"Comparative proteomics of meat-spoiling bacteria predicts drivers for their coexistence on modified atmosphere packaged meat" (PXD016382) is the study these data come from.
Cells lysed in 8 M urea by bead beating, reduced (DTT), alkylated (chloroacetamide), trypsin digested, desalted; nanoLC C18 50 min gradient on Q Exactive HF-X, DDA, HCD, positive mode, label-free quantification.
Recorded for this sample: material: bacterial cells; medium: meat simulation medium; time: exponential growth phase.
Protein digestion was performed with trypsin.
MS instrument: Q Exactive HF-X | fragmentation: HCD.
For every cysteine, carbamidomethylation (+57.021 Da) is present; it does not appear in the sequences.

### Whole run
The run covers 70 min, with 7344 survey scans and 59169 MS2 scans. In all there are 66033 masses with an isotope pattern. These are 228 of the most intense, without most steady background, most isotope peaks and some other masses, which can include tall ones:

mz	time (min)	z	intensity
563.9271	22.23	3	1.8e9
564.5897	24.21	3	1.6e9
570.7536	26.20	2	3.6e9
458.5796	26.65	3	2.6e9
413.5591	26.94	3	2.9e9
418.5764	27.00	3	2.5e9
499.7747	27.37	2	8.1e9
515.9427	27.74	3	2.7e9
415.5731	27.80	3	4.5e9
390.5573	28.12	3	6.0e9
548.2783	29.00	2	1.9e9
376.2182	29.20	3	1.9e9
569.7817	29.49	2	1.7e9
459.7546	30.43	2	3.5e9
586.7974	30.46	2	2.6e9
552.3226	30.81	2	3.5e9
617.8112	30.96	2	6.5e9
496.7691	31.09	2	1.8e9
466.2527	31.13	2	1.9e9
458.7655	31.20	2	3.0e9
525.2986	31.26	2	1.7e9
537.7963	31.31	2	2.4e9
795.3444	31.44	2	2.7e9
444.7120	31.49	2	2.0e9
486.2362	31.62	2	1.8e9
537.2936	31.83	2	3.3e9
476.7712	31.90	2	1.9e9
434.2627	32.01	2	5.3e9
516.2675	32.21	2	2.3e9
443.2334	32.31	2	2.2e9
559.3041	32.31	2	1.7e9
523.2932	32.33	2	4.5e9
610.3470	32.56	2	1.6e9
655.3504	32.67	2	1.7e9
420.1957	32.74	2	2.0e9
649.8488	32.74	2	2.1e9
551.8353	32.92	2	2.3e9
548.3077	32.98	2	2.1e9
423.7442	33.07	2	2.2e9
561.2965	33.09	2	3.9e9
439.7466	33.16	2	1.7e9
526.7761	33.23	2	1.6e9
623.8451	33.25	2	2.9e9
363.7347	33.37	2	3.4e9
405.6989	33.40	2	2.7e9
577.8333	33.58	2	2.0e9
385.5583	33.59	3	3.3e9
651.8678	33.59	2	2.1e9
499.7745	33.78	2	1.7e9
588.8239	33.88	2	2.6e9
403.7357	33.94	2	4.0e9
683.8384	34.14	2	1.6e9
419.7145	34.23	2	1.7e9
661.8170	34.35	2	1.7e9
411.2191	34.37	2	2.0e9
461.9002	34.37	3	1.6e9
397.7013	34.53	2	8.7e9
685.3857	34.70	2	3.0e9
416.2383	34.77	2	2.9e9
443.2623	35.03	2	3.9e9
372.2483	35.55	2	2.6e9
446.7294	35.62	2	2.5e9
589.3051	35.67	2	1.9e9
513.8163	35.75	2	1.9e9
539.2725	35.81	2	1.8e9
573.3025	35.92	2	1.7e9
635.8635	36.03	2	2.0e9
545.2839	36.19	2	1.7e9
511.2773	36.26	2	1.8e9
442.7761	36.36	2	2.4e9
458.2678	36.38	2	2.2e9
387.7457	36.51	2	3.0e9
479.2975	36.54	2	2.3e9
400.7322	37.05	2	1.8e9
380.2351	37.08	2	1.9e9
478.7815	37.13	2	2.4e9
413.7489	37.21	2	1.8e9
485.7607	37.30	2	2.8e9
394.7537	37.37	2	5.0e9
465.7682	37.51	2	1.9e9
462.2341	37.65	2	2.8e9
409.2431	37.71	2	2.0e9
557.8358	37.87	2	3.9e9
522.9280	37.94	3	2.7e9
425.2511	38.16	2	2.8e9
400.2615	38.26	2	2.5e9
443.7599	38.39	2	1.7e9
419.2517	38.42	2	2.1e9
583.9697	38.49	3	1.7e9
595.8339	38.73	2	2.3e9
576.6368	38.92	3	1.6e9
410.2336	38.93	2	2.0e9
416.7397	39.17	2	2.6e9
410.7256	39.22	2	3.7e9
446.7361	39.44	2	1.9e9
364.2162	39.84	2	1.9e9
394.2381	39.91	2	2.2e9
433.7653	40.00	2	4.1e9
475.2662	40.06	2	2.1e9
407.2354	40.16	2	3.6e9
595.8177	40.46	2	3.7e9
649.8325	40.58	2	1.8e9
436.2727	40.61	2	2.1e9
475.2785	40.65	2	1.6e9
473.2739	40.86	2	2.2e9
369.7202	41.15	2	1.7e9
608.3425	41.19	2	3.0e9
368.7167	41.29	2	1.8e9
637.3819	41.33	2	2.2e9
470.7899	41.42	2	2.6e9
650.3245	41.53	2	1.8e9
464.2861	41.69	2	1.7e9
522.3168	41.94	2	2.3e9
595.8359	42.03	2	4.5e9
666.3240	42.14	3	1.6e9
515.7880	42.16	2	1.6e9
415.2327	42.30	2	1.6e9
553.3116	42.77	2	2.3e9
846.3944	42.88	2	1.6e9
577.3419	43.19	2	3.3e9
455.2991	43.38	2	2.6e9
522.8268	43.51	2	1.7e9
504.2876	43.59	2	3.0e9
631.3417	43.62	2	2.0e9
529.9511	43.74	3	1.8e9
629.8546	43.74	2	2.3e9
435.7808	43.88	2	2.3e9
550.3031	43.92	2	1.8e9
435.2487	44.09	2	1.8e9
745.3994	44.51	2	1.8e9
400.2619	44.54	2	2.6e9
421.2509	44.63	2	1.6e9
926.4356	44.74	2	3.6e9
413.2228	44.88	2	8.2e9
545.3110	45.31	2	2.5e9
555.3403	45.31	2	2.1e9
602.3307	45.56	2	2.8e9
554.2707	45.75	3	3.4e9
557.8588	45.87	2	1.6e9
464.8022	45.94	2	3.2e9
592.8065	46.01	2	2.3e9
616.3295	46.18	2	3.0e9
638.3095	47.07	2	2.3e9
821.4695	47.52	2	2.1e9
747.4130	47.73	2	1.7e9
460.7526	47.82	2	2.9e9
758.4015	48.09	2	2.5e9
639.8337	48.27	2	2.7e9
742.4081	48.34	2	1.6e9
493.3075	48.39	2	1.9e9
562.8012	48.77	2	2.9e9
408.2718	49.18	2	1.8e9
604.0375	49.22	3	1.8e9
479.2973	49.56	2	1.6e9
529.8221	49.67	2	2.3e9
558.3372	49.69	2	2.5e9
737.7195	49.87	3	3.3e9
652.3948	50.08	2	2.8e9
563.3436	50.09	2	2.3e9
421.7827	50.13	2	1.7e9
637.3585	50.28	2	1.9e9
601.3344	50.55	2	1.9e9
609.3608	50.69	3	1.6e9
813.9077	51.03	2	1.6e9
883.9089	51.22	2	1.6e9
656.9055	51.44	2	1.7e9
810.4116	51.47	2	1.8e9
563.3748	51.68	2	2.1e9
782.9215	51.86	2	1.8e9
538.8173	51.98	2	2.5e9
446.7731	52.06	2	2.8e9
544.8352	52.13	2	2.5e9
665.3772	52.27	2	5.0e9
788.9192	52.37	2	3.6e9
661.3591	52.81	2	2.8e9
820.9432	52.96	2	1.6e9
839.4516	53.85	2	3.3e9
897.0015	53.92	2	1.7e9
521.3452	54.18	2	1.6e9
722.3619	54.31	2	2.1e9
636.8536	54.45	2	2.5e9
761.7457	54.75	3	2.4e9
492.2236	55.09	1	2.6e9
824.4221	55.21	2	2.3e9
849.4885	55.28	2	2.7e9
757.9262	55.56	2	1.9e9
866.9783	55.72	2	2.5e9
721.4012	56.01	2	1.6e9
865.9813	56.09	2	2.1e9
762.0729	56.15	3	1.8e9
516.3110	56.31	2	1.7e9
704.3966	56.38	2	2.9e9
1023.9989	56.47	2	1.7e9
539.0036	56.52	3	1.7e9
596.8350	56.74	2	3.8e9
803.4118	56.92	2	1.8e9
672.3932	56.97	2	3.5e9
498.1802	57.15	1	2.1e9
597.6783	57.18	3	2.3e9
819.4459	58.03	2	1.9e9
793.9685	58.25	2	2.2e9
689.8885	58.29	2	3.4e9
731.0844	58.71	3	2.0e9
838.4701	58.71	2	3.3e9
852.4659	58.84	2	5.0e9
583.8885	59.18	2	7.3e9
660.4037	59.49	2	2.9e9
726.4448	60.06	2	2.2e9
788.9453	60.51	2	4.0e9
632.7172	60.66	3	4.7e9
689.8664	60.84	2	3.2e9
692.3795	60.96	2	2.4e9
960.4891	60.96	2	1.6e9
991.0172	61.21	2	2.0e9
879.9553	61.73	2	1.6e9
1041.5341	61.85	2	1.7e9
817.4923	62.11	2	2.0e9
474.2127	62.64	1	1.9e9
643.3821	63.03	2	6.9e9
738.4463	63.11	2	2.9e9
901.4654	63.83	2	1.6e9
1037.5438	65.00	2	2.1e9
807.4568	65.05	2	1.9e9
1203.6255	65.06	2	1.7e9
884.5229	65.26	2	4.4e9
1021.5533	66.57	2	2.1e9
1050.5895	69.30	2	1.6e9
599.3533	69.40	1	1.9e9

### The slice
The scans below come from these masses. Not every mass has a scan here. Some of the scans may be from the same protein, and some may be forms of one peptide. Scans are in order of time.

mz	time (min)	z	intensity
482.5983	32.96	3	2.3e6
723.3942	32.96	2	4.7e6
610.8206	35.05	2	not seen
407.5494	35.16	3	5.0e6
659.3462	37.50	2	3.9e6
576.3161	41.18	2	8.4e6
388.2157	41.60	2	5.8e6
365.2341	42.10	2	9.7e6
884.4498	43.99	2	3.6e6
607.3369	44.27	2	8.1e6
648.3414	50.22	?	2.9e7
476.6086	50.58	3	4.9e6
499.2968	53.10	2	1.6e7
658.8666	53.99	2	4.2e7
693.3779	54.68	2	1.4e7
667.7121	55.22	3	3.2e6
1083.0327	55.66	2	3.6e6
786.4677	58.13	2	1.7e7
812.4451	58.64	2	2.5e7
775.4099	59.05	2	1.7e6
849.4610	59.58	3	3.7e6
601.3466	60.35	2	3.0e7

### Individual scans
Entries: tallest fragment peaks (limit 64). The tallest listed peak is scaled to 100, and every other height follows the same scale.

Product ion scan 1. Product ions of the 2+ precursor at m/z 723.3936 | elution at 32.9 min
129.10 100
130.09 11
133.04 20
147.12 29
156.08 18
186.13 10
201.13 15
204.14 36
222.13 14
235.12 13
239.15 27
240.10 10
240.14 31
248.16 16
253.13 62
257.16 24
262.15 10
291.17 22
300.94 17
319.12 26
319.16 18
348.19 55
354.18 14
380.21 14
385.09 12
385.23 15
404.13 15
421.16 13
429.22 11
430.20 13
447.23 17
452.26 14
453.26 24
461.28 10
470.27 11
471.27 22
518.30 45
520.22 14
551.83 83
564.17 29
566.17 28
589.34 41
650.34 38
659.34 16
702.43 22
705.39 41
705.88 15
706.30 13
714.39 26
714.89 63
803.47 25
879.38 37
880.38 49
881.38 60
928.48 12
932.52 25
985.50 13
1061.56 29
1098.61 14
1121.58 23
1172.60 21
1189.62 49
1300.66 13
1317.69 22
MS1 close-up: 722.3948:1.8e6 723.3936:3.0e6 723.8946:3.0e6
Putative peptide: KQQEETLAGLGSGK (confidence 99%)
Fragment matches:
129.10 100 y1-H2O
130.09 11 y1-NH3
133.04 20 ?
147.12 29 y1
156.08 18 ?
186.13 10 y2-H2O
201.13 15 ?
204.14 36 y2
222.13 14 ?
235.12 13 ?
239.15 27 b2-H2O
240.10 10 ?
240.14 31 b2-NH3
248.16 16 ?
253.13 62 ?
257.16 24 b2
262.15 10 ?
291.17 22 y3
300.94 17 ?
319.12 26 ?
319.16 18 ?
348.19 55 y4
354.18 14 ?
380.21 14 ?
385.09 12 ?
385.23 15 b3
404.13 15 ?
421.16 13 ?
429.22 11 ?
430.20 13 ?
447.23 17 ?
452.26 14 ?
453.26 24 ?
461.28 10 y5
470.27 11 ?
471.27 22 ?
518.30 45 y6
520.22 14 ?
551.83 83 ?
564.17 29 ?
566.17 28 ?
589.34 41 y7
650.34 38 b13++
659.34 16 y13++
702.43 22 y8
705.39 41 ?
705.88 15 ?
706.30 13 ?
714.39 26 precursor-H2O++
714.89 63 precursor-NH3++
803.47 25 y9
879.38 37 ?
880.38 49 ?
881.38 60 ?
928.48 12 b8
932.52 25 y10
985.50 13 b9
1061.56 29 y11
1098.61 14 ?
1121.58 23 ?
1172.60 21 y12-NH3
1189.62 49 y12
1300.66 13 y13-NH3
1317.69 22 y13

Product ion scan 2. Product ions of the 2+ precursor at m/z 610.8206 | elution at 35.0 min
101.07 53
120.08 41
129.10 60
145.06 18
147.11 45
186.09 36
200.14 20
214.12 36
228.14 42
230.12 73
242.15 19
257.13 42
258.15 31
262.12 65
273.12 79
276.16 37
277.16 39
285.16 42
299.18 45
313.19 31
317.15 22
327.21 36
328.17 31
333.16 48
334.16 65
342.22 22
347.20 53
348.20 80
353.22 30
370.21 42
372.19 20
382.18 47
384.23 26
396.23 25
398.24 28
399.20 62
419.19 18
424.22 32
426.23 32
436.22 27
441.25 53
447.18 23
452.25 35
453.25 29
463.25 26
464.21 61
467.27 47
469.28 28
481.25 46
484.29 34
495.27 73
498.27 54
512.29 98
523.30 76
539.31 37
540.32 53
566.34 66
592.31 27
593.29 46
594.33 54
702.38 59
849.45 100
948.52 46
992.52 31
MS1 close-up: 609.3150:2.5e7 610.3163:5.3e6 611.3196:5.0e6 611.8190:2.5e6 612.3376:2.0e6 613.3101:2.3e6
Putative peptide: SGQVFYLHNR (confidence 99%)
Fragment matches:
101.07 53 imm. Q
120.08 41 imm. F
129.10 60 ?
145.06 18 b2
147.11 45 ?
186.09 36 ?
200.14 20 ?
214.12 36 ?
228.14 42 ?
230.12 73 ?
242.15 19 ?
257.13 42 ?
258.15 31 ?
262.12 65 ?
273.12 79 b3
276.16 37 ?
277.16 39 ?
285.16 42 ?
299.18 45 ?
313.19 31 ?
317.15 22 ?
327.21 36 ?
328.17 31 ?
333.16 48 ?
334.16 65 ?
342.22 22 ?
347.20 53 ?
348.20 80 ?
353.22 30 ?
370.21 42 ?
372.19 20 b4
382.18 47 ?
384.23 26 ?
396.23 25 ?
398.24 28 ?
399.20 62 ?
419.19 18 ?
424.22 32 ?
426.23 32 y3
436.22 27 ?
441.25 53 ?
447.18 23 ?
452.25 35 ?
453.25 29 ?
463.25 26 ?
464.21 61 ?
467.27 47 ?
469.28 28 ?
481.25 46 ?
484.29 34 ?
495.27 73 ?
498.27 54 ?
512.29 98 ?
523.30 76 ?
539.31 37 y4
540.32 53 ?
566.34 66 ?
592.31 27 ?
593.29 46 ?
594.33 54 ?
702.38 59 y5
849.45 100 y6
948.52 46 y7
992.52 31 ?

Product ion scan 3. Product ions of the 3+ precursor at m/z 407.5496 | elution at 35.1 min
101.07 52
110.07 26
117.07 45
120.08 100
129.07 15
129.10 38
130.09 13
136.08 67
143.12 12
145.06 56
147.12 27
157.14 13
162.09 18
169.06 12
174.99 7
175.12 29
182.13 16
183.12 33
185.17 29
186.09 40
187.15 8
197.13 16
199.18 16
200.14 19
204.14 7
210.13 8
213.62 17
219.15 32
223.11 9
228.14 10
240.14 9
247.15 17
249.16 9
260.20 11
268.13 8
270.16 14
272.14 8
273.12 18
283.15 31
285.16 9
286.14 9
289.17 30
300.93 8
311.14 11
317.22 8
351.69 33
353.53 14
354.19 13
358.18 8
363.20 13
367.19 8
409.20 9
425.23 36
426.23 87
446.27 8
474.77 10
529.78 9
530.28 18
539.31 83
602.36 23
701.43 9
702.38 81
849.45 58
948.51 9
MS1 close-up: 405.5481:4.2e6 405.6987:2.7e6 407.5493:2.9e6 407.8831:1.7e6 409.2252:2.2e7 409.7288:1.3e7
The same neutral mass as scan 2, at another charge and at about the same time. The peaks in common include scan 2's b2, b3, y3, y4, y5 and y6.
Putative peptide: SGQVFYLHNR (confidence 99%)
Fragment matches:
101.07 52 imm. Q
110.07 26 imm. H
117.07 45 a2
120.08 100 imm. F
129.07 15 ?
129.10 38 ?
130.09 13 ?
136.08 67 imm. Y
143.12 12 ?
145.06 56 b2
147.12 27 ?
157.14 13 ?
162.09 18 ?
169.06 12 ?
174.99 7 ?
175.12 29 y1
182.13 16 ?
183.12 33 ?
185.17 29 ?
186.09 40 int(GQ)
187.15 8 ?
197.13 16 ?
199.18 16 ?
200.14 19 int(QV-CO)
204.14 7 ?
210.13 8 ?
213.62 17 y3++
219.15 32 int(VF-CO)
223.11 9 ?
228.14 10 int(QV)
240.14 9 ?
247.15 17 int(VF)
249.16 9 ?
260.20 11 ?
268.13 8 ?
270.16 14 y4++
272.14 8 y2-NH3
273.12 18 b3
283.15 31 int(FY-CO)
285.16 9 int(GQV)
286.14 9 ?
289.17 30 y2
300.93 8 ?
311.14 11 int(FY)
317.22 8 ?
351.69 33 y5++
353.53 14 ?
354.19 13 ?
358.18 8 ?
363.20 13 ?
367.19 8 ?
409.20 9 y3-NH3
425.23 36 y6++
426.23 87 y3
446.27 8 ?
474.77 10 y7++
529.78 9 ?
530.28 18 y8-NH3++
539.31 83 y4
602.36 23 ?
701.43 9 ?
702.38 81 y5
849.45 58 y6
948.51 9 ?

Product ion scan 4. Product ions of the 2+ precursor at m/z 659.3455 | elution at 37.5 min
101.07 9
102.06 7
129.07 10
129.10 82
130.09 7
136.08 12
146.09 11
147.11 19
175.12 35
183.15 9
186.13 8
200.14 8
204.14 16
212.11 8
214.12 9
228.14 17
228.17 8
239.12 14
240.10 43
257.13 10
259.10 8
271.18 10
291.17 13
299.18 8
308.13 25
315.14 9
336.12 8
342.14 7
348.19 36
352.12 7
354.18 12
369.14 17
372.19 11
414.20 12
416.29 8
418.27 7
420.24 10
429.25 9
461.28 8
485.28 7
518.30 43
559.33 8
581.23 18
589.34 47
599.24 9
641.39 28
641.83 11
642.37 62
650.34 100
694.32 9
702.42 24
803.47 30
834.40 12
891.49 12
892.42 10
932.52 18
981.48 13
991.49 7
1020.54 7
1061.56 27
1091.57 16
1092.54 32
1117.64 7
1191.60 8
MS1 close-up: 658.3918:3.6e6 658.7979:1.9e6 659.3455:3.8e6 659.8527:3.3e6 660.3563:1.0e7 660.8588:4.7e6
Relative to scan 1, the neutral mass is about 128.10 Da lighter. The peaks in common include scan 1's y4, y5, y6, y7, y8, y9, y10 and y11. Moved by the same mass: scan 1's b3 to 257.13 (b2 here).
Putative peptide: QQEETLAGLGSGK (confidence 99%)
Fragment matches:
101.07 9 a1
102.06 7 imm. E
129.07 10 int(AG)
129.10 82 y1-H2O
130.09 7 y1-NH3
136.08 12 ?
146.09 11 ?
147.11 19 y1
175.12 35 ?
183.15 9 ?
186.13 8 y2-H2O
200.14 8 ?
204.14 16 y2
212.11 8 ?
214.12 9 ?
228.14 17 ?
228.17 8 ?
239.12 14 b2-H2O
240.10 43 b2-NH3
257.13 10 b2
259.10 8 int(EE)
271.18 10 ?
291.17 13 y3
299.18 8 ?
308.13 25 ?
315.14 9 ?
336.12 8 ?
342.14 7 ?
348.19 36 y4
352.12 7 ?
354.18 12 ?
369.14 17 b3-NH3
372.19 11 ?
414.20 12 ?
416.29 8 ?
418.27 7 ?
420.24 10 ?
429.25 9 ?
461.28 8 y5
485.28 7 ?
518.30 43 y6
559.33 8 ?
581.23 18 ?
589.34 47 y7
599.24 9 b5-NH3
641.39 28 ?
641.83 11 ?
642.37 62 ?
650.34 100 precursor-H2O++
694.32 9 ?
702.42 24 y8
803.47 30 y9
834.40 12 ?
891.49 12 ?
892.42 10 ?
932.52 18 y10
981.48 13 ?
991.49 7 ?
1020.54 7 ?
1061.56 27 y11
1091.57 16 ?
1092.54 32 ?
1117.64 7 ?
1191.60 8 ?
Further peaks fit a co-eluting peptide: INAESGELTAVSK, charge 2, m/z 659.86; its peaks: 228.14: b2 | 299.18: b3 | 891.49: y9 | 1020.54: y10 | 1091.57: y11

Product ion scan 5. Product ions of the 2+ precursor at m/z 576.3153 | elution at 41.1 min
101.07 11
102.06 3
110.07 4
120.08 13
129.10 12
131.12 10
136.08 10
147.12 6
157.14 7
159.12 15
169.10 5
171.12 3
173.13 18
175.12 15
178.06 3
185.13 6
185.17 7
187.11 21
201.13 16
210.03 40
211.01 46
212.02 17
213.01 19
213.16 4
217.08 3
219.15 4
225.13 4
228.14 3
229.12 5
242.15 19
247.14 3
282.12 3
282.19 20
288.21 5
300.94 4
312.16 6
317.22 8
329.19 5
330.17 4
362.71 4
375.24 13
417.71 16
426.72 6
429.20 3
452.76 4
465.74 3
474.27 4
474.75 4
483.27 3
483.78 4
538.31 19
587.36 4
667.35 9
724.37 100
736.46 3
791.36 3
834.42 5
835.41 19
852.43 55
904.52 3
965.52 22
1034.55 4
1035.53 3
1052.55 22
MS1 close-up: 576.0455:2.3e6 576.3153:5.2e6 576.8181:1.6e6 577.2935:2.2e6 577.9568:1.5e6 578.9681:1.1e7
Putative peptide: VSLQGEYSIR (confidence 99%)
Fragment matches:
101.07 11 imm. Q
102.06 3 imm. E
110.07 4 ?
120.08 13 ?
129.10 12 ?
131.12 10 ?
136.08 10 imm. Y
147.12 6 ?
157.14 7 ?
159.12 15 a2
169.10 5 b2-H2O
171.12 3 ?
173.13 18 int(SL-CO)
175.12 15 y1
178.06 3 ?
185.13 6 ?
185.17 7 ?
187.11 21 b2
201.13 16 int(SL)
210.03 40 ?
211.01 46 ?
212.02 17 ?
213.01 19 ?
213.16 4 ?
217.08 3 ?
219.15 4 ?
225.13 4 ?
228.14 3 ?
229.12 5 ?
242.15 19 int(LQ)
247.14 3 ?
282.12 3 ?
282.19 20 b3-H2O
288.21 5 y2
300.94 4 ?
312.16 6 ?
317.22 8 ?
329.19 5 int(SLQ)
330.17 4 ?
362.71 4 ?
375.24 13 y3
417.71 16 y7-H2O++
426.72 6 y7++
429.20 3 ?
452.76 4 ?
465.74 3 ?
474.27 4 ?
474.75 4 y8-NH3++
483.27 3 y8++
483.78 4 ?
538.31 19 y4
587.36 4 ?
667.35 9 y5
724.37 100 y6
736.46 3 ?
791.36 3 ?
834.42 5 y7-H2O
835.41 19 y7-NH3
852.43 55 y7
904.52 3 ?
965.52 22 y8
1034.55 4 y9-H2O
1035.53 3 y9-NH3
1052.55 22 y9

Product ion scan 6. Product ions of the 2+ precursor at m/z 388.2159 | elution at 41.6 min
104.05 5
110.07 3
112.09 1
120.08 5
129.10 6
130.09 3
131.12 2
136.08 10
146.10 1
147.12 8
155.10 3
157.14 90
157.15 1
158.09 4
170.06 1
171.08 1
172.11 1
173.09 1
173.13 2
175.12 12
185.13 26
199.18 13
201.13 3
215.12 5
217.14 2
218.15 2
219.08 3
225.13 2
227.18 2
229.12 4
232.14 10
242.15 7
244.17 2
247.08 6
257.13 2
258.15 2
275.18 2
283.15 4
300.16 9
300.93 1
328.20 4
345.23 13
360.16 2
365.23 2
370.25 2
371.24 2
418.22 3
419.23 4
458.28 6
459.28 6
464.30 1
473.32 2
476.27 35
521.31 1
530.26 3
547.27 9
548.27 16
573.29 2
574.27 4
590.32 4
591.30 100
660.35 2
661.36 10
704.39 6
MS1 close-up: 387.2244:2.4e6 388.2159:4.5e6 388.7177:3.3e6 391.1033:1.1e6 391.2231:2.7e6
Putative peptide: ALDMLGR (confidence 99%)
Fragment matches:
104.05 5 imm. M
110.07 3 ?
112.09 1 imm. R-NH3
120.08 5 ?
129.10 6 ?
130.09 3 ?
131.12 2 ?
136.08 10 ?
146.10 1 ?
147.12 8 ?
155.10 3 ?
157.14 90 a2
157.15 1 ?
158.09 4 y1-NH3
170.06 1 ?
171.08 1 ?
172.11 1 ?
173.09 1 ?
173.13 2 ?
175.12 12 y1
185.13 26 b2
199.18 13 ?
201.13 3 int(LD-CO)
215.12 5 y2-NH3
217.14 2 ?
218.15 2 ?
219.08 3 int(DM-CO)
225.13 2 ?
227.18 2 ?
229.12 4 int(LD)
232.14 10 y2
242.15 7 ?
244.17 2 ?
247.08 6 int(DM)
257.13 2 ?
258.15 2 ?
275.18 2 ?
283.15 4 ?
300.16 9 b3
300.93 1 ?
328.20 4 y3-NH3
345.23 13 y3
360.16 2 int(LDM)
365.23 2 ?
370.25 2 ?
371.24 2 ?
418.22 3 ?
419.23 4 ?
458.28 6 ?
459.28 6 ?
464.30 1 ?
473.32 2 ?
476.27 35 y4
521.31 1 ?
530.26 3 ?
547.27 9 ?
548.27 16 ?
573.29 2 y5-H2O
574.27 4 y5-NH3
590.32 4 ?
591.30 100 y5
660.35 2 ?
661.36 10 ?
704.39 6 y6

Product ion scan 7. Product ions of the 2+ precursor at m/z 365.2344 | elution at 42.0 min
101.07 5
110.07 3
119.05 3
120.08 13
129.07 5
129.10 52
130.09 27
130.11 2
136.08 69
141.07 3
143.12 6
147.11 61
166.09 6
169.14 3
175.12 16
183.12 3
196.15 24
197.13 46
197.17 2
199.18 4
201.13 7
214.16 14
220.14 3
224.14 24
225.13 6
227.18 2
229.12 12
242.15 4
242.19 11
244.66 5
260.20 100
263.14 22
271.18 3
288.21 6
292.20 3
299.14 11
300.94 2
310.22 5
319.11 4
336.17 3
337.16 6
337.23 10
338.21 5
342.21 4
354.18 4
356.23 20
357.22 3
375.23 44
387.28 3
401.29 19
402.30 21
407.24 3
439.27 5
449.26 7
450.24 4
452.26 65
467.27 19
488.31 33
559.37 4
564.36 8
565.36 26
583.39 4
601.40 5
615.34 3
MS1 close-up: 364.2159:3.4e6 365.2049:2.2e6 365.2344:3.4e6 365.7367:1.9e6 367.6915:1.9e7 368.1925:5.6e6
Putative peptide: not identified

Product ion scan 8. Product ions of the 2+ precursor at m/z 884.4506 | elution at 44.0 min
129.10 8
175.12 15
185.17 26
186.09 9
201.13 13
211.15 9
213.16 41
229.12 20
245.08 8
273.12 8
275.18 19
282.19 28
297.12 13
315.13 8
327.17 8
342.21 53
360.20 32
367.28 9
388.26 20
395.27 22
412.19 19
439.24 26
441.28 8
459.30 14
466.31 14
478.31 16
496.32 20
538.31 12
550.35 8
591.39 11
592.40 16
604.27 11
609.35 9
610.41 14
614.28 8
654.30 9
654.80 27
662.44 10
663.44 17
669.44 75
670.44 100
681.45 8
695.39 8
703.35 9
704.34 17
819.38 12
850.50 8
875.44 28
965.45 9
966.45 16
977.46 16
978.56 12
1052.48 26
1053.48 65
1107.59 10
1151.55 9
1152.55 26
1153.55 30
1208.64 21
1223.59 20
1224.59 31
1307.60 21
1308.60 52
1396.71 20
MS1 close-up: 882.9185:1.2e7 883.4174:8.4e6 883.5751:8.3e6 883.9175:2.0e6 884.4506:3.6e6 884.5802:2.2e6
Putative peptide: QSGVGMTEQQLAVTYR (confidence 90%)
Fragment matches:
129.10 8 ?
175.12 15 y1
185.17 26 ?
186.09 9 ?
201.13 13 ?
211.15 9 ?
213.16 41 ?
229.12 20 ?
245.08 8 ?
273.12 8 b3
275.18 19 ?
282.19 28 ?
297.12 13 ?
315.13 8 ?
327.17 8 ?
342.21 53 ?
360.20 32 ?
367.28 9 ?
388.26 20 ?
395.27 22 ?
412.19 19 b5-NH3
439.24 26 y3
441.28 8 ?
459.30 14 ?
466.31 14 ?
478.31 16 ?
496.32 20 ?
538.31 12 y4
550.35 8 ?
591.39 11 ?
592.40 16 ?
604.27 11 ?
609.35 9 y5
610.41 14 ?
614.28 8 ?
654.30 9 ?
654.80 27 ?
662.44 10 ?
663.44 17 ?
669.44 75 ?
670.44 100 ?
681.45 8 ?
695.39 8 ?
703.35 9 ?
704.34 17 ?
819.38 12 ?
850.50 8 ?
875.44 28 precursor-H2O++
965.45 9 ?
966.45 16 ?
977.46 16 ?
978.56 12 y8
1052.48 26 ?
1053.48 65 ?
1107.59 10 y9
1151.55 9 ?
1152.55 26 ?
1153.55 30 ?
1208.64 21 y10
1223.59 20 ?
1224.59 31 ?
1307.60 21 ?
1308.60 52 ?
1396.71 20 y12

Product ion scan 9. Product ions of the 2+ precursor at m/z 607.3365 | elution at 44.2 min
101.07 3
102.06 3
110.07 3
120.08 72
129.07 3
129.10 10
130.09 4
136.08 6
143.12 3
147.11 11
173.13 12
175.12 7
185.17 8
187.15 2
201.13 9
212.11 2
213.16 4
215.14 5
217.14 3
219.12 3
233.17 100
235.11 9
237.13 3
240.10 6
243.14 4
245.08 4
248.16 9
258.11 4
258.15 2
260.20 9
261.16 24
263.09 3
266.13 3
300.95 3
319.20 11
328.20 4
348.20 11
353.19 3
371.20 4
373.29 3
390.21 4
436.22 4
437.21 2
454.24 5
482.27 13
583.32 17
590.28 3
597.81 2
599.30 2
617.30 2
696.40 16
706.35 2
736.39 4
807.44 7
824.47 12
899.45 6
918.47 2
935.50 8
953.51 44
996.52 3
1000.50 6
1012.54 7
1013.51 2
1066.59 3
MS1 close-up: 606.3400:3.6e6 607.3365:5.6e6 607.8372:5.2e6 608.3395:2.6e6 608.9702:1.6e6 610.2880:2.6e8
Putative peptide: FIEQLTYATK (confidence 99%)
Fragment matches:
101.07 3 imm. Q
102.06 3 imm. E
110.07 3 ?
120.08 72 imm. F
129.07 3 ?
129.10 10 y1-H2O
130.09 4 y1-NH3
136.08 6 imm. Y
143.12 3 ?
147.11 11 y1
173.13 12 ?
175.12 7 ?
185.17 8 ?
187.15 2 int(LT-CO)
201.13 9 ?
212.11 2 ?
213.16 4 ?
215.14 5 int(LT)
217.14 3 ?
219.12 3 ?
233.17 100 a2
235.11 9 int(YA)
237.13 3 ?
240.10 6 int(EQ-H2O)
243.14 4 int(IE)
245.08 4 ?
248.16 9 y2
258.11 4 int(EQ)
258.15 2 ?
260.20 9 ?
261.16 24 b2
263.09 3 ?
266.13 3 ?
300.95 3 ?
319.20 11 y3
328.20 4 ?
348.20 11 ?
353.19 3 int(IEQ-H2O)
371.20 4 int(IEQ)
373.29 3 ?
390.21 4 b3
436.22 4 ?
437.21 2 int(TYAT)
454.24 5 ?
482.27 13 y4
583.32 17 y5
590.28 3 ?
597.81 2 ?
599.30 2 ?
617.30 2 ?
696.40 16 y6
706.35 2 ?
736.39 4 ?
807.44 7 y7-NH3
824.47 12 y7
899.45 6 ?
918.47 2 ?
935.50 8 y8-H2O
953.51 44 y8
996.52 3 ?
1000.50 6 ?
1012.54 7 ?
1013.51 2 ?
1066.59 3 y9

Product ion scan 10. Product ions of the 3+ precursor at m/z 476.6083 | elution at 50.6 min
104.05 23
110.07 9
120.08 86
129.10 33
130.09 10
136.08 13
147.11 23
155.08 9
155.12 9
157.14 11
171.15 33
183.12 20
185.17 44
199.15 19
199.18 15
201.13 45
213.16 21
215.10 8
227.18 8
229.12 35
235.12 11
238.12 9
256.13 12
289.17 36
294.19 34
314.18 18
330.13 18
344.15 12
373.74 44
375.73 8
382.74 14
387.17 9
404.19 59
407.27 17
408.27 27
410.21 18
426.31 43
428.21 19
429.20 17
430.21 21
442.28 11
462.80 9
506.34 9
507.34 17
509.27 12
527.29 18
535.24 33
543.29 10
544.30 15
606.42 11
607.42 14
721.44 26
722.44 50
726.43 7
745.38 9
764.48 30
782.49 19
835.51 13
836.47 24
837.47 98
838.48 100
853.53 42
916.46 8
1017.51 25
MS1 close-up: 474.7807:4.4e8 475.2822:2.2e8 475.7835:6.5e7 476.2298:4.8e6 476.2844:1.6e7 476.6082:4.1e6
Putative peptide: LVVVTDAELFGHK (confidence 90%)
Fragment matches:
104.05 23 ?
110.07 9 imm. H
120.08 86 imm. F
129.10 33 ?
130.09 10 y1-NH3
136.08 13 ?
147.11 23 y1
155.08 9 ?
155.12 9 ?
157.14 11 ?
171.15 33 ?
183.12 20 ?
185.17 44 a2
199.15 19 ?
199.18 15 ?
201.13 45 ?
213.16 21 b2
215.10 8 ?
227.18 8 ?
229.12 35 ?
235.12 11 ?
238.12 9 ?
256.13 12 ?
289.17 36 ?
294.19 34 ?
314.18 18 ?
330.13 18 ?
344.15 12 ?
373.74 44 ?
375.73 8 ?
382.74 14 ?
387.17 9 ?
404.19 59 ?
407.27 17 ?
408.27 27 ?
410.21 18 ?
426.31 43 ?
428.21 19 ?
429.20 17 ?
430.21 21 ?
442.28 11 ?
462.80 9 ?
506.34 9 ?
507.34 17 ?
509.27 12 ?
527.29 18 ?
535.24 33 ?
543.29 10 ?
544.30 15 ?
606.42 11 ?
607.42 14 ?
721.44 26 ?
722.44 50 ?
726.43 7 ?
745.38 9 ?
764.48 30 ?
782.49 19 ?
835.51 13 ?
836.47 24 ?
837.47 98 ?
838.48 100 ?
853.53 42 ?
916.46 8 y8
1017.51 25 y9

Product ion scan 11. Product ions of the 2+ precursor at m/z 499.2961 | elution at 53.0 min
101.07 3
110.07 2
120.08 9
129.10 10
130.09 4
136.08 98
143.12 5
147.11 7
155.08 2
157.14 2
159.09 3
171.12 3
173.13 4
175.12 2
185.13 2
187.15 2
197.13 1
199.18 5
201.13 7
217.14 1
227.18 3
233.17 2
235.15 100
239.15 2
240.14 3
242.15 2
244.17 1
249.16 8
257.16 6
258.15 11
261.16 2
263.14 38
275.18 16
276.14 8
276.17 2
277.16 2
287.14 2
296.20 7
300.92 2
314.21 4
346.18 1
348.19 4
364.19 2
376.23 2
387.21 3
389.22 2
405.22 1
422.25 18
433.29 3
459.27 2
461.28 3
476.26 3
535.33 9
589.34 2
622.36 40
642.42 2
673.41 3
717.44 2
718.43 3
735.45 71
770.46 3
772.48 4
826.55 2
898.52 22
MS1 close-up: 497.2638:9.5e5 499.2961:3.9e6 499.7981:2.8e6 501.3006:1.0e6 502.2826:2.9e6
Putative peptide: VYLSLFQK (confidence 99%)
Fragment matches:
101.07 3 imm. Q
110.07 2 ?
120.08 9 imm. F
129.10 10 y1-H2O
130.09 4 y1-NH3
136.08 98 imm. Y
143.12 5 ?
147.11 7 y1
155.08 2 ?
157.14 2 ?
159.09 3 ?
171.12 3 ?
173.13 4 int(LS-CO)
175.12 2 ?
185.13 2 ?
187.15 2 ?
197.13 1 ?
199.18 5 ?
201.13 7 int(LS)
217.14 1 ?
227.18 3 ?
233.17 2 int(LF-CO)
235.15 100 a2
239.15 2 ?
240.14 3 ?
242.15 2 ?
244.17 1 ?
249.16 8 ?
257.16 6 y2-H2O
258.15 11 y2-NH3
261.16 2 int(LF)
263.14 38 b2
275.18 16 y2
276.14 8 int(FQ)
276.17 2 ?
277.16 2 ?
287.14 2 ?
296.20 7 int(LSL-H2O)
300.92 2 ?
314.21 4 int(LSL)
346.18 1 int(YLS-H2O)
348.19 4 int(SLF)
364.19 2 int(YLS)
376.23 2 b3
387.21 3 ?
389.22 2 int(LFQ)
405.22 1 y3-NH3
422.25 18 y3
433.29 3 ?
459.27 2 ?
461.28 3 int(LSLF)
476.26 3 int(SLFQ)
535.33 9 y4
589.34 2 ?
622.36 40 y5
642.42 2 ?
673.41 3 ?
717.44 2 y6-H2O
718.43 3 ?
735.45 71 y6
770.46 3 ?
772.48 4 ?
826.55 2 ?
898.52 22 y7

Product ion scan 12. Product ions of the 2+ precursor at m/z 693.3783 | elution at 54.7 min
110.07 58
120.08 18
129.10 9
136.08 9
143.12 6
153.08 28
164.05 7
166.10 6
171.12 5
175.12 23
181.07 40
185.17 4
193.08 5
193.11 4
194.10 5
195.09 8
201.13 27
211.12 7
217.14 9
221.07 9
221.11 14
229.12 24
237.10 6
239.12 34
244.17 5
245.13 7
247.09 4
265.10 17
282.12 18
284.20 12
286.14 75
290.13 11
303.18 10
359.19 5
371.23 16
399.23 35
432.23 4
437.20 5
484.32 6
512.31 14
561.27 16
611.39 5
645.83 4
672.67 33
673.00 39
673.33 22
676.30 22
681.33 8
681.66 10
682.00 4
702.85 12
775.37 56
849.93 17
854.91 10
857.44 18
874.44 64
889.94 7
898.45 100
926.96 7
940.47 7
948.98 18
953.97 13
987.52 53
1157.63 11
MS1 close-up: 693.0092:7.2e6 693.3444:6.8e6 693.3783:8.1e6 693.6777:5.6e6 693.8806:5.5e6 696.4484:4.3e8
Putative peptide: DLGLLVVDEEQR (confidence 99%)
Fragment matches:
110.07 58 ?
120.08 18 ?
129.10 9 ?
136.08 9 ?
143.12 6 ?
153.08 28 ?
164.05 7 ?
166.10 6 ?
171.12 5 ?
175.12 23 y1
181.07 40 ?
185.17 4 ?
193.08 5 ?
193.11 4 ?
194.10 5 ?
195.09 8 ?
201.13 27 a2
211.12 7 ?
217.14 9 ?
221.07 9 ?
221.11 14 ?
229.12 24 b2
237.10 6 ?
239.12 34 ?
244.17 5 ?
245.13 7 ?
247.09 4 ?
265.10 17 ?
282.12 18 ?
284.20 12 int(LGL)
286.14 75 b3
290.13 11 ?
303.18 10 y2
359.19 5 ?
371.23 16 a4
399.23 35 b4
432.23 4 y3
437.20 5 ?
484.32 6 a5
512.31 14 b5
561.27 16 y4
611.39 5 b6
645.83 4 ?
672.67 33 ?
673.00 39 ?
673.33 22 ?
676.30 22 y5
681.33 8 ?
681.66 10 ?
682.00 4 ?
702.85 12 ?
775.37 56 y6
849.93 17 ?
854.91 10 ?
857.44 18 ?
874.44 64 y7
889.94 7 ?
898.45 100 ?
926.96 7 ?
940.47 7 ?
948.98 18 ?
953.97 13 ?
987.52 53 y8
1157.63 11 y10

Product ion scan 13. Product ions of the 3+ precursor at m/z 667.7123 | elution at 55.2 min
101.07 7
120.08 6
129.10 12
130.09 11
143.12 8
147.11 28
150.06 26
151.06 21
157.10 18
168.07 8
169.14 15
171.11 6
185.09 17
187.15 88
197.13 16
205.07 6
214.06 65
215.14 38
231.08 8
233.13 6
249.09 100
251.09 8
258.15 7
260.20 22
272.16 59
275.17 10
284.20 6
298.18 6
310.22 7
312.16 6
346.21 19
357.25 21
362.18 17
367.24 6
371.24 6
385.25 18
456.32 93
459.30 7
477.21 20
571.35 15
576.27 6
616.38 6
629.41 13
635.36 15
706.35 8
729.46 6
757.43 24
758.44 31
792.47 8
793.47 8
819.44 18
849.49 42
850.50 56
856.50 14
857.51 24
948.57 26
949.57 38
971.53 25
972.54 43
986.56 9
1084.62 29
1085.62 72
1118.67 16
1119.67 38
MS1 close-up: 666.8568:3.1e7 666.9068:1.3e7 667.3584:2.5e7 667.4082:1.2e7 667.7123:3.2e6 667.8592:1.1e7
Putative peptide: GEDKLYIPVEQLELVQK (confidence 99%)
Fragment matches:
101.07 7 imm. Q
120.08 6 ?
129.10 12 y1-H2O
130.09 11 y1-NH3
143.12 8 ?
147.11 28 y1
150.06 26 ?
151.06 21 ?
157.10 18 ?
168.07 8 ?
169.14 15 ?
171.11 6 ?
185.09 17 ?
187.15 88 ?
197.13 16 ?
205.07 6 ?
214.06 65 ?
215.14 38 ?
231.08 8 ?
233.13 6 ?
249.09 100 ?
251.09 8 ?
258.15 7 y2-NH3
260.20 22 ?
272.16 59 ?
275.17 10 y2
284.20 6 ?
298.18 6 ?
310.22 7 int(IPV)
312.16 6 ?
346.21 19 ?
357.25 21 ?
362.18 17 ?
367.24 6 ?
371.24 6 ?
385.25 18 ?
456.32 93 ?
459.30 7 ?
477.21 20 ?
571.35 15 ?
576.27 6 ?
616.38 6 y5
629.41 13 ?
635.36 15 ?
706.35 8 b6
729.46 6 y6
757.43 24 ?
758.44 31 ?
792.47 8 ?
793.47 8 ?
819.44 18 b7
849.49 42 ?
850.50 56 y14++
856.50 14 ?
857.51 24 y7
948.57 26 ?
949.57 38 ?
971.53 25 ?
972.54 43 y16++
986.56 9 y8
1084.62 29 ?
1085.62 72 y9
1118.67 16 ?
1119.67 38 ?
Further peaks fit a co-eluting peptide: TM[+15.9949]LDVWDPVIK, charge 2, m/z 666.86; its peaks: 249.09: b2 | 260.20: y2 | 362.18: b3 | 456.32: y4 | 477.21: b4 | 571.35: y5 | 757.43: y6 | 856.50: y7 | 971.53: y8 | 1084.62: y9

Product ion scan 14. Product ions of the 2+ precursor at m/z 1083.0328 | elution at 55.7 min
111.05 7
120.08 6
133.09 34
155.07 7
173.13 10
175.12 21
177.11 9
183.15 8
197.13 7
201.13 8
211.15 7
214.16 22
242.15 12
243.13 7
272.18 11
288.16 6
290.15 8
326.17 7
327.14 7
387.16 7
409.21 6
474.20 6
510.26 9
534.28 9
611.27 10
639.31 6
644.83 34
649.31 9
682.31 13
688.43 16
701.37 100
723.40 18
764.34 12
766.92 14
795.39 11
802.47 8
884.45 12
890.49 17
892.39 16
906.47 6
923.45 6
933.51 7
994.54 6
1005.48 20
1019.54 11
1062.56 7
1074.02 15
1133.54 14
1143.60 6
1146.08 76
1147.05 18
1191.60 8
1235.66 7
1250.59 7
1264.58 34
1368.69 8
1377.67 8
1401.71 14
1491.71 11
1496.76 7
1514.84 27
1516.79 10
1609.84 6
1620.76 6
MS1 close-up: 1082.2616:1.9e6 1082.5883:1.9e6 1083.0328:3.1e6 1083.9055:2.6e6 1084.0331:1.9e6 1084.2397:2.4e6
Putative peptide: QITTTENIMQLQDDMIDR (confidence 99%)
Fragment matches:
111.05 7 ?
120.08 6 ?
133.09 34 ?
155.07 7 ?
173.13 10 ?
175.12 21 y1
177.11 9 ?
183.15 8 ?
197.13 7 ?
201.13 8 ?
211.15 7 ?
214.16 22 a2
242.15 12 b2
243.13 7 ?
272.18 11 ?
288.16 6 ?
290.15 8 y2
326.17 7 b3-NH3
327.14 7 ?
387.16 7 ?
409.21 6 ?
474.20 6 ?
510.26 9 ?
534.28 9 y4
611.27 10 ?
639.31 6 ?
644.83 34 ?
649.31 9 y5
682.31 13 ?
688.43 16 ?
701.37 100 ?
723.40 18 ?
764.34 12 y6
766.92 14 ?
795.39 11 ?
802.47 8 ?
884.45 12 b8-NH3
890.49 17 ?
892.39 16 y7
906.47 6 ?
923.45 6 ?
933.51 7 ?
994.54 6 ?
1005.48 20 y8
1019.54 11 ?
1062.56 7 ?
1074.02 15 precursor-H2O++
1133.54 14 y9
1143.60 6 ?
1146.08 76 ?
1147.05 18 ?
1191.60 8 ?
1235.66 7 ?
1250.59 7 ?
1264.58 34 y10
1368.69 8 ?
1377.67 8 y11
1401.71 14 b12
1491.71 11 y12
1496.76 7 ?
1514.84 27 ?
1516.79 10 ?
1609.84 6 ?
1620.76 6 y13

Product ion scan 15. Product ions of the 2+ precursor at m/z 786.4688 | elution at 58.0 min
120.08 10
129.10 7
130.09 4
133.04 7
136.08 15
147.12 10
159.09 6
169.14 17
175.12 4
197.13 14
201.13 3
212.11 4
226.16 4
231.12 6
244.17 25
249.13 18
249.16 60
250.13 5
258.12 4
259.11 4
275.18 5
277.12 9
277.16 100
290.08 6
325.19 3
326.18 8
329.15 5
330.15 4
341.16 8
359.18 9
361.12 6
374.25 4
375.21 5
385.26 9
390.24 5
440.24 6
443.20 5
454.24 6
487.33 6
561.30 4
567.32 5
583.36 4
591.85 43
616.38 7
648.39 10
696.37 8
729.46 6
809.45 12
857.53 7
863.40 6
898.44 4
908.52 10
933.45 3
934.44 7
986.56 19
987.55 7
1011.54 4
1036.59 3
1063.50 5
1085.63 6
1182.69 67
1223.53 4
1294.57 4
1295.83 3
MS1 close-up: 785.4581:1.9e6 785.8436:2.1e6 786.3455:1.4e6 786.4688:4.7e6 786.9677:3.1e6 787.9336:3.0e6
Against scan 13, this peptide measures about 429.19 Da lighter. Recurring here: that scan's y1, y2, y5, y6, y7, y8 and y9. Moved by the same mass: scan 13's b6 to 277.16 (b2 here), b7 to 390.24 (b3 here).
Putative peptide: LYIPVEQLELVQK (confidence 99%)
Fragment matches:
120.08 10 ?
129.10 7 y1-H2O
130.09 4 y1-NH3
133.04 7 ?
136.08 15 imm. Y
147.12 10 y1
159.09 6 ?
169.14 17 int(PV-CO)
175.12 4 ?
197.13 14 int(PV)
201.13 3 ?
212.11 4 ?
226.16 4 ?
231.12 6 ?
244.17 25 ?
249.13 18 ?
249.16 60 a2
250.13 5 ?
258.12 4 ?
259.11 4 ?
275.18 5 y2
277.12 9 ?
277.16 100 b2
290.08 6 ?
325.19 3 ?
326.18 8 int(PVE)
329.15 5 ?
330.15 4 ?
341.16 8 ?
359.18 9 ?
361.12 6 ?
374.25 4 ?
375.21 5 ?
385.26 9 ?
390.24 5 b3
440.24 6 ?
443.20 5 ?
454.24 6 int(PVEQ)
487.33 6 y4
561.30 4 ?
567.32 5 int(PVEQL)
583.36 4 ?
591.85 43 y10++
616.38 7 y5
648.39 10 y11++
696.37 8 int(PVEQLE)
729.46 6 y6
809.45 12 ?
857.53 7 y7
863.40 6 ?
898.44 4 ?
908.52 10 ?
933.45 3 ?
934.44 7 ?
986.56 19 y8
987.55 7 ?
1011.54 4 ?
1036.59 3 ?
1063.50 5 ?
1085.63 6 y9
1182.69 67 y10
1223.53 4 ?
1294.57 4 ?
1295.83 3 ?

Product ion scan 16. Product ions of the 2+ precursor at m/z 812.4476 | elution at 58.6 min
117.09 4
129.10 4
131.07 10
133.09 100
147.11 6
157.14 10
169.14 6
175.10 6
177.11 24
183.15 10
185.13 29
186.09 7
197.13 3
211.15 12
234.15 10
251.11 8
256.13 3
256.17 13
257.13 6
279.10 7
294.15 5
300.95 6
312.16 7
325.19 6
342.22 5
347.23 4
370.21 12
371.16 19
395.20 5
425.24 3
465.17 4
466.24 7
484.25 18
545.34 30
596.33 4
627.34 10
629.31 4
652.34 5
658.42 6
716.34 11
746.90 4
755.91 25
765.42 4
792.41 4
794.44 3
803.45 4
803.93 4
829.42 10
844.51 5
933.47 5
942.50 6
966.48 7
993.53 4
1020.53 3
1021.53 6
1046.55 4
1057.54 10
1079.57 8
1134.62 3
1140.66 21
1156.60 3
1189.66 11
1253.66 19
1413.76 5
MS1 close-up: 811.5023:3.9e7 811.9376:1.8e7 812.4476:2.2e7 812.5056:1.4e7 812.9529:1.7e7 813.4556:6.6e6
Putative peptide: LPGTDPAQWLPTLSK (confidence 90%)
Fragment matches:
117.09 4 ?
129.10 4 y1-H2O
131.07 10 ?
133.09 100 ?
147.11 6 y1
157.14 10 ?
169.14 6 ?
175.10 6 ?
177.11 24 ?
183.15 10 a2
185.13 29 ?
186.09 7 ?
197.13 3 ?
211.15 12 b2
234.15 10 y2
251.11 8 ?
256.13 3 int(PGT)
256.17 13 ?
257.13 6 ?
279.10 7 ?
294.15 5 ?
300.95 6 ?
312.16 7 ?
325.19 6 ?
342.22 5 ?
347.23 4 y3
370.21 12 ?
371.16 19 int(PGTD)
395.20 5 ?
425.24 3 ?
465.17 4 ?
466.24 7 b5-H2O
484.25 18 b5
545.34 30 y5
596.33 4 int(PAQWL)
627.34 10 ?
629.31 4 ?
652.34 5 b7
658.42 6 y6
716.34 11 ?
746.90 4 y14-H2O++
755.91 25 y14++
765.42 4 ?
792.41 4 ?
794.44 3 ?
803.45 4 precursor-H2O++
803.93 4 ?
829.42 10 ?
844.51 5 y7
933.47 5 ?
942.50 6 ?
966.48 7 b9
993.53 4 ?
1020.53 3 ?
1021.53 6 ?
1046.55 4 ?
1057.54 10 ?
1079.57 8 b10
1134.62 3 ?
1140.66 21 y10
1156.60 3 ?
1189.66 11 ?
1253.66 19 ?
1413.76 5 y13

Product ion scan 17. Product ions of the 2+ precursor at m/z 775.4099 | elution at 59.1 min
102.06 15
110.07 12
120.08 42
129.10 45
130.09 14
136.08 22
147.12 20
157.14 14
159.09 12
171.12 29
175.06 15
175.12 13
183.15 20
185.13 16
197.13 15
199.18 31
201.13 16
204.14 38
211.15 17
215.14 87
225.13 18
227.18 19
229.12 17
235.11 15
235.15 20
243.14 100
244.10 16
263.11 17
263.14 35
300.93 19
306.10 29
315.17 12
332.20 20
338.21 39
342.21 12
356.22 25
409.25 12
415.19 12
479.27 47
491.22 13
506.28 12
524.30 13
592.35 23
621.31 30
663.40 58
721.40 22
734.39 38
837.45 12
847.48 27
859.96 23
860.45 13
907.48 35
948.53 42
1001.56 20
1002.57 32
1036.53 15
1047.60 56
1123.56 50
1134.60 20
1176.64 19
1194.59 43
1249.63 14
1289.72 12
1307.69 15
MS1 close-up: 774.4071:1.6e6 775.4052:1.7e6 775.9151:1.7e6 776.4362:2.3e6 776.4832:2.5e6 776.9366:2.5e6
Putative peptide: ELLASEWEIFQGK (confidence 99%)
Fragment matches:
102.06 15 a1
110.07 12 ?
120.08 42 imm. F
129.10 45 y1-H2O
130.09 14 y1-NH3
136.08 22 ?
147.12 20 y1
157.14 14 int(LA-CO)
159.09 12 imm. W
171.12 29 ?
175.06 15 ?
175.12 13 ?
183.15 20 ?
185.13 16 int(LA)
197.13 15 ?
199.18 31 int(LL-CO)
201.13 16 ?
204.14 38 y2
211.15 17 ?
215.14 87 a2
225.13 18 b2-H2O
227.18 19 int(LL)
229.12 17 ?
235.11 15 ?
235.15 20 ?
243.14 100 b2
244.10 16 ?
263.11 17 ?
263.14 35 ?
300.93 19 ?
306.10 29 ?
315.17 12 y3-NH3
332.20 20 y3
338.21 39 b3-H2O
342.21 12 ?
356.22 25 b3
409.25 12 b4-H2O
415.19 12 ?
479.27 47 y4
491.22 13 ?
506.28 12 ?
524.30 13 ?
592.35 23 y5
621.31 30 ?
663.40 58 ?
721.40 22 y6
734.39 38 ?
837.45 12 ?
847.48 27 ?
859.96 23 ?
860.45 13 ?
907.48 35 y7
948.53 42 ?
1001.56 20 ?
1002.57 32 ?
1036.53 15 y8
1047.60 56 ?
1123.56 50 y9
1134.60 20 ?
1176.64 19 ?
1194.59 43 y10
1249.63 14 ?
1289.72 12 ?
1307.69 15 y11

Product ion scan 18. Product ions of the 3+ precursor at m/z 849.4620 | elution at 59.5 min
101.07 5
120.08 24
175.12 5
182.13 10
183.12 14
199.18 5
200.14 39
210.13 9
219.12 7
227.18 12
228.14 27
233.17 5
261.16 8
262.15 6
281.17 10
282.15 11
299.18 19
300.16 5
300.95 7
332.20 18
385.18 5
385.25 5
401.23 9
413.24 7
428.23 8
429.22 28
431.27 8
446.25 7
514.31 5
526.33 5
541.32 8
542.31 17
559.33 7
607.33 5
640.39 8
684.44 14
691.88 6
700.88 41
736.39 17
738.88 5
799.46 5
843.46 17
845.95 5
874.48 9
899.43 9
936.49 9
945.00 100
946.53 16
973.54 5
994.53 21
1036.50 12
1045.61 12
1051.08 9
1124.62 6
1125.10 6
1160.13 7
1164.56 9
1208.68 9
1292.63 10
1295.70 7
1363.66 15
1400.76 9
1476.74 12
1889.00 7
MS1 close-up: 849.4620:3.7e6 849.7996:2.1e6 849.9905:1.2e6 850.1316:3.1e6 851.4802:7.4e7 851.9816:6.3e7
Putative peptide: QVAFLVPTTILAQQHYETMISR (confidence 99%)
Fragment matches:
101.07 5 a1
120.08 24 imm. F
175.12 5 y1
182.13 10 ?
183.12 14 ?
199.18 5 int(IL-CO)
200.14 39 a2
210.13 9 b2-H2O
219.12 7 int(AF)
227.18 12 int(IL)
228.14 27 b2
233.17 5 int(FL-CO)
261.16 8 int(FL)
262.15 6 y2
281.17 10 b3-H2O
282.15 11 b3-NH3
299.18 19 b3
300.16 5 int(PTT)
300.95 7 ?
332.20 18 int(AFL)
385.18 5 ?
385.25 5 ?
401.23 9 ?
413.24 7 int(PTTI)
428.23 8 b4-H2O
429.22 28 b4-NH3
431.27 8 int(VAFL)
446.25 7 b4
514.31 5 ?
526.33 5 int(PTTIL)
541.32 8 b5-H2O
542.31 17 b5-NH3
559.33 7 b5
607.33 5 y5
640.39 8 b6-H2O
684.44 14 ?
691.88 6 ?
700.88 41 ?
736.39 17 ?
738.88 5 y12++
799.46 5 ?
843.46 17 precursor-H2O+++
845.95 5 y14++
874.48 9 ?
899.43 9 ?
936.49 9 y16-NH3++
945.00 100 y16++
946.53 16 ?
973.54 5 ?
994.53 21 y17++
1036.50 12 y8
1045.61 12 ?
1051.08 9 y18++
1124.62 6 y19++
1125.10 6 ?
1160.13 7 y20++
1164.56 9 y9
1208.68 9 ?
1292.63 10 y10
1295.70 7 ?
1363.66 15 y11
1400.76 9 ?
1476.74 12 y12
1889.00 7 y16

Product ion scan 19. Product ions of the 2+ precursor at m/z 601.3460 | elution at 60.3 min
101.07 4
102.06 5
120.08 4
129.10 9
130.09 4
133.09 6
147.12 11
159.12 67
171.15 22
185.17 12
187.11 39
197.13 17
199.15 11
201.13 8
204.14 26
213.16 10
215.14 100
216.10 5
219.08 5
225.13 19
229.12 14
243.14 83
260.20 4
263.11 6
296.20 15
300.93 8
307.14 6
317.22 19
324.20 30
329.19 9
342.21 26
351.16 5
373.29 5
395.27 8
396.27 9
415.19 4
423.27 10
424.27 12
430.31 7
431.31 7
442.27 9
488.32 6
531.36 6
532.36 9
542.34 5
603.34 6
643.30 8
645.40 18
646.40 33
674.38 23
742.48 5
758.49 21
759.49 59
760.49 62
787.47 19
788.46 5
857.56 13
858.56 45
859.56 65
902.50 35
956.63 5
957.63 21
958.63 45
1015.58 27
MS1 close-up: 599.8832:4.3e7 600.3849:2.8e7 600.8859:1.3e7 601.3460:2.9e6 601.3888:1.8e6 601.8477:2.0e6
Putative peptide: SVIDIADDLIK (confidence 99%)
Fragment matches:
101.07 4 ?
102.06 5 ?
120.08 4 ?
129.10 9 y1-H2O
130.09 4 y1-NH3
133.09 6 ?
147.12 11 y1
159.12 67 a2
171.15 22 ?
185.17 12 ?
187.11 39 b2
197.13 17 ?
199.15 11 ?
201.13 8 ?
204.14 26 ?
213.16 10 ?
215.14 100 ?
216.10 5 ?
219.08 5 ?
225.13 19 ?
229.12 14 ?
243.14 83 ?
260.20 4 y2
263.11 6 ?
296.20 15 ?
300.93 8 ?
307.14 6 ?
317.22 19 ?
324.20 30 ?
329.19 9 ?
342.21 26 ?
351.16 5 ?
373.29 5 y3
395.27 8 ?
396.27 9 ?
415.19 4 int(DIAD)
423.27 10 ?
424.27 12 ?
430.31 7 ?
431.31 7 ?
442.27 9 ?
488.32 6 y4
531.36 6 ?
532.36 9 ?
542.34 5 ?
603.34 6 y5
643.30 8 ?
645.40 18 ?
646.40 33 ?
674.38 23 y6
742.48 5 ?
758.49 21 ?
759.49 59 ?
760.49 62 ?
787.47 19 y7
788.46 5 ?
857.56 13 ?
858.56 45 ?
859.56 65 ?
902.50 35 y8
956.63 5 ?
957.63 21 ?
958.63 45 ?
1015.58 27 y9
Further peaks fit a co-eluting peptide: ELVVLNTLLGK, charge 2, m/z 599.88; its peaks: 204.14: y2 | 243.14: b2 | 317.22: y3 | 342.21: b3 | 430.31: y4 | 531.36: y5 | 645.40: y6 | 758.49: y7 | 857.56: y8 | 956.63: y9

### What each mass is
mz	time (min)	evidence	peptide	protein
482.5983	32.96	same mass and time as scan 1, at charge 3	KQQEETLAGLGSGK	mfd
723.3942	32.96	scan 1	KQQEETLAGLGSGK	mfd
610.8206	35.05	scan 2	SGQVFYLHNR	mfd
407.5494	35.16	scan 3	SGQVFYLHNR	mfd
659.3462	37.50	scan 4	QQEETLAGLGSGK	mfd
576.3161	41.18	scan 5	VSLQGEYSIR	mfd
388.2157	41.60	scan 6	ALDMLGR	mfd
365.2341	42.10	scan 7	unassigned	-
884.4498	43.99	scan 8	QSGVGMTEQQLAVTYR	mfd
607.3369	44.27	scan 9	FIEQLTYATK	mfd
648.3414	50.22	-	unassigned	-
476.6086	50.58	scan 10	LVVVTDAELFGHK	mfd
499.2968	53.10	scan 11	VYLSLFQK	mfd
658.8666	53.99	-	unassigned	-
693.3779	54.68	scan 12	DLGLLVVDEEQR	mfd
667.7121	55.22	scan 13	GEDKLYIPVEQLELVQK	mfd
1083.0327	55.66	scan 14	QITTTENIMQLQDDMIDR	mfd
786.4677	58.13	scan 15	LYIPVEQLELVQK	mfd
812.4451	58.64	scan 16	LPGTDPAQWLPTLSK	mfd
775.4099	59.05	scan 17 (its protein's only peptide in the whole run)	ELLASEWEIFQGK	PadR family transcriptional regulator (A0A1D2K9E2) (rests on one peptide)
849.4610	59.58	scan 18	QVAFLVPTTILAQQHYETMISR	mfd
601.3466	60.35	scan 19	SVIDIADDLIK	mfd

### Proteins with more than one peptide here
- Scans 1, 2, 3, 4, 5, 6, 8, 9, 10, 11, 12, 13, 14, 15, 16, 18 and 19: 16 peptides of Transcription-repair-coupling factor (mfd, A0A291C1A7). These scans cover residues 168-177, 361-368, 466-478, 538-554, 583-593, 674-695, 713-726, 745-756, 832-841, 1053-1070 and 1126-1173 of its 1177 residues.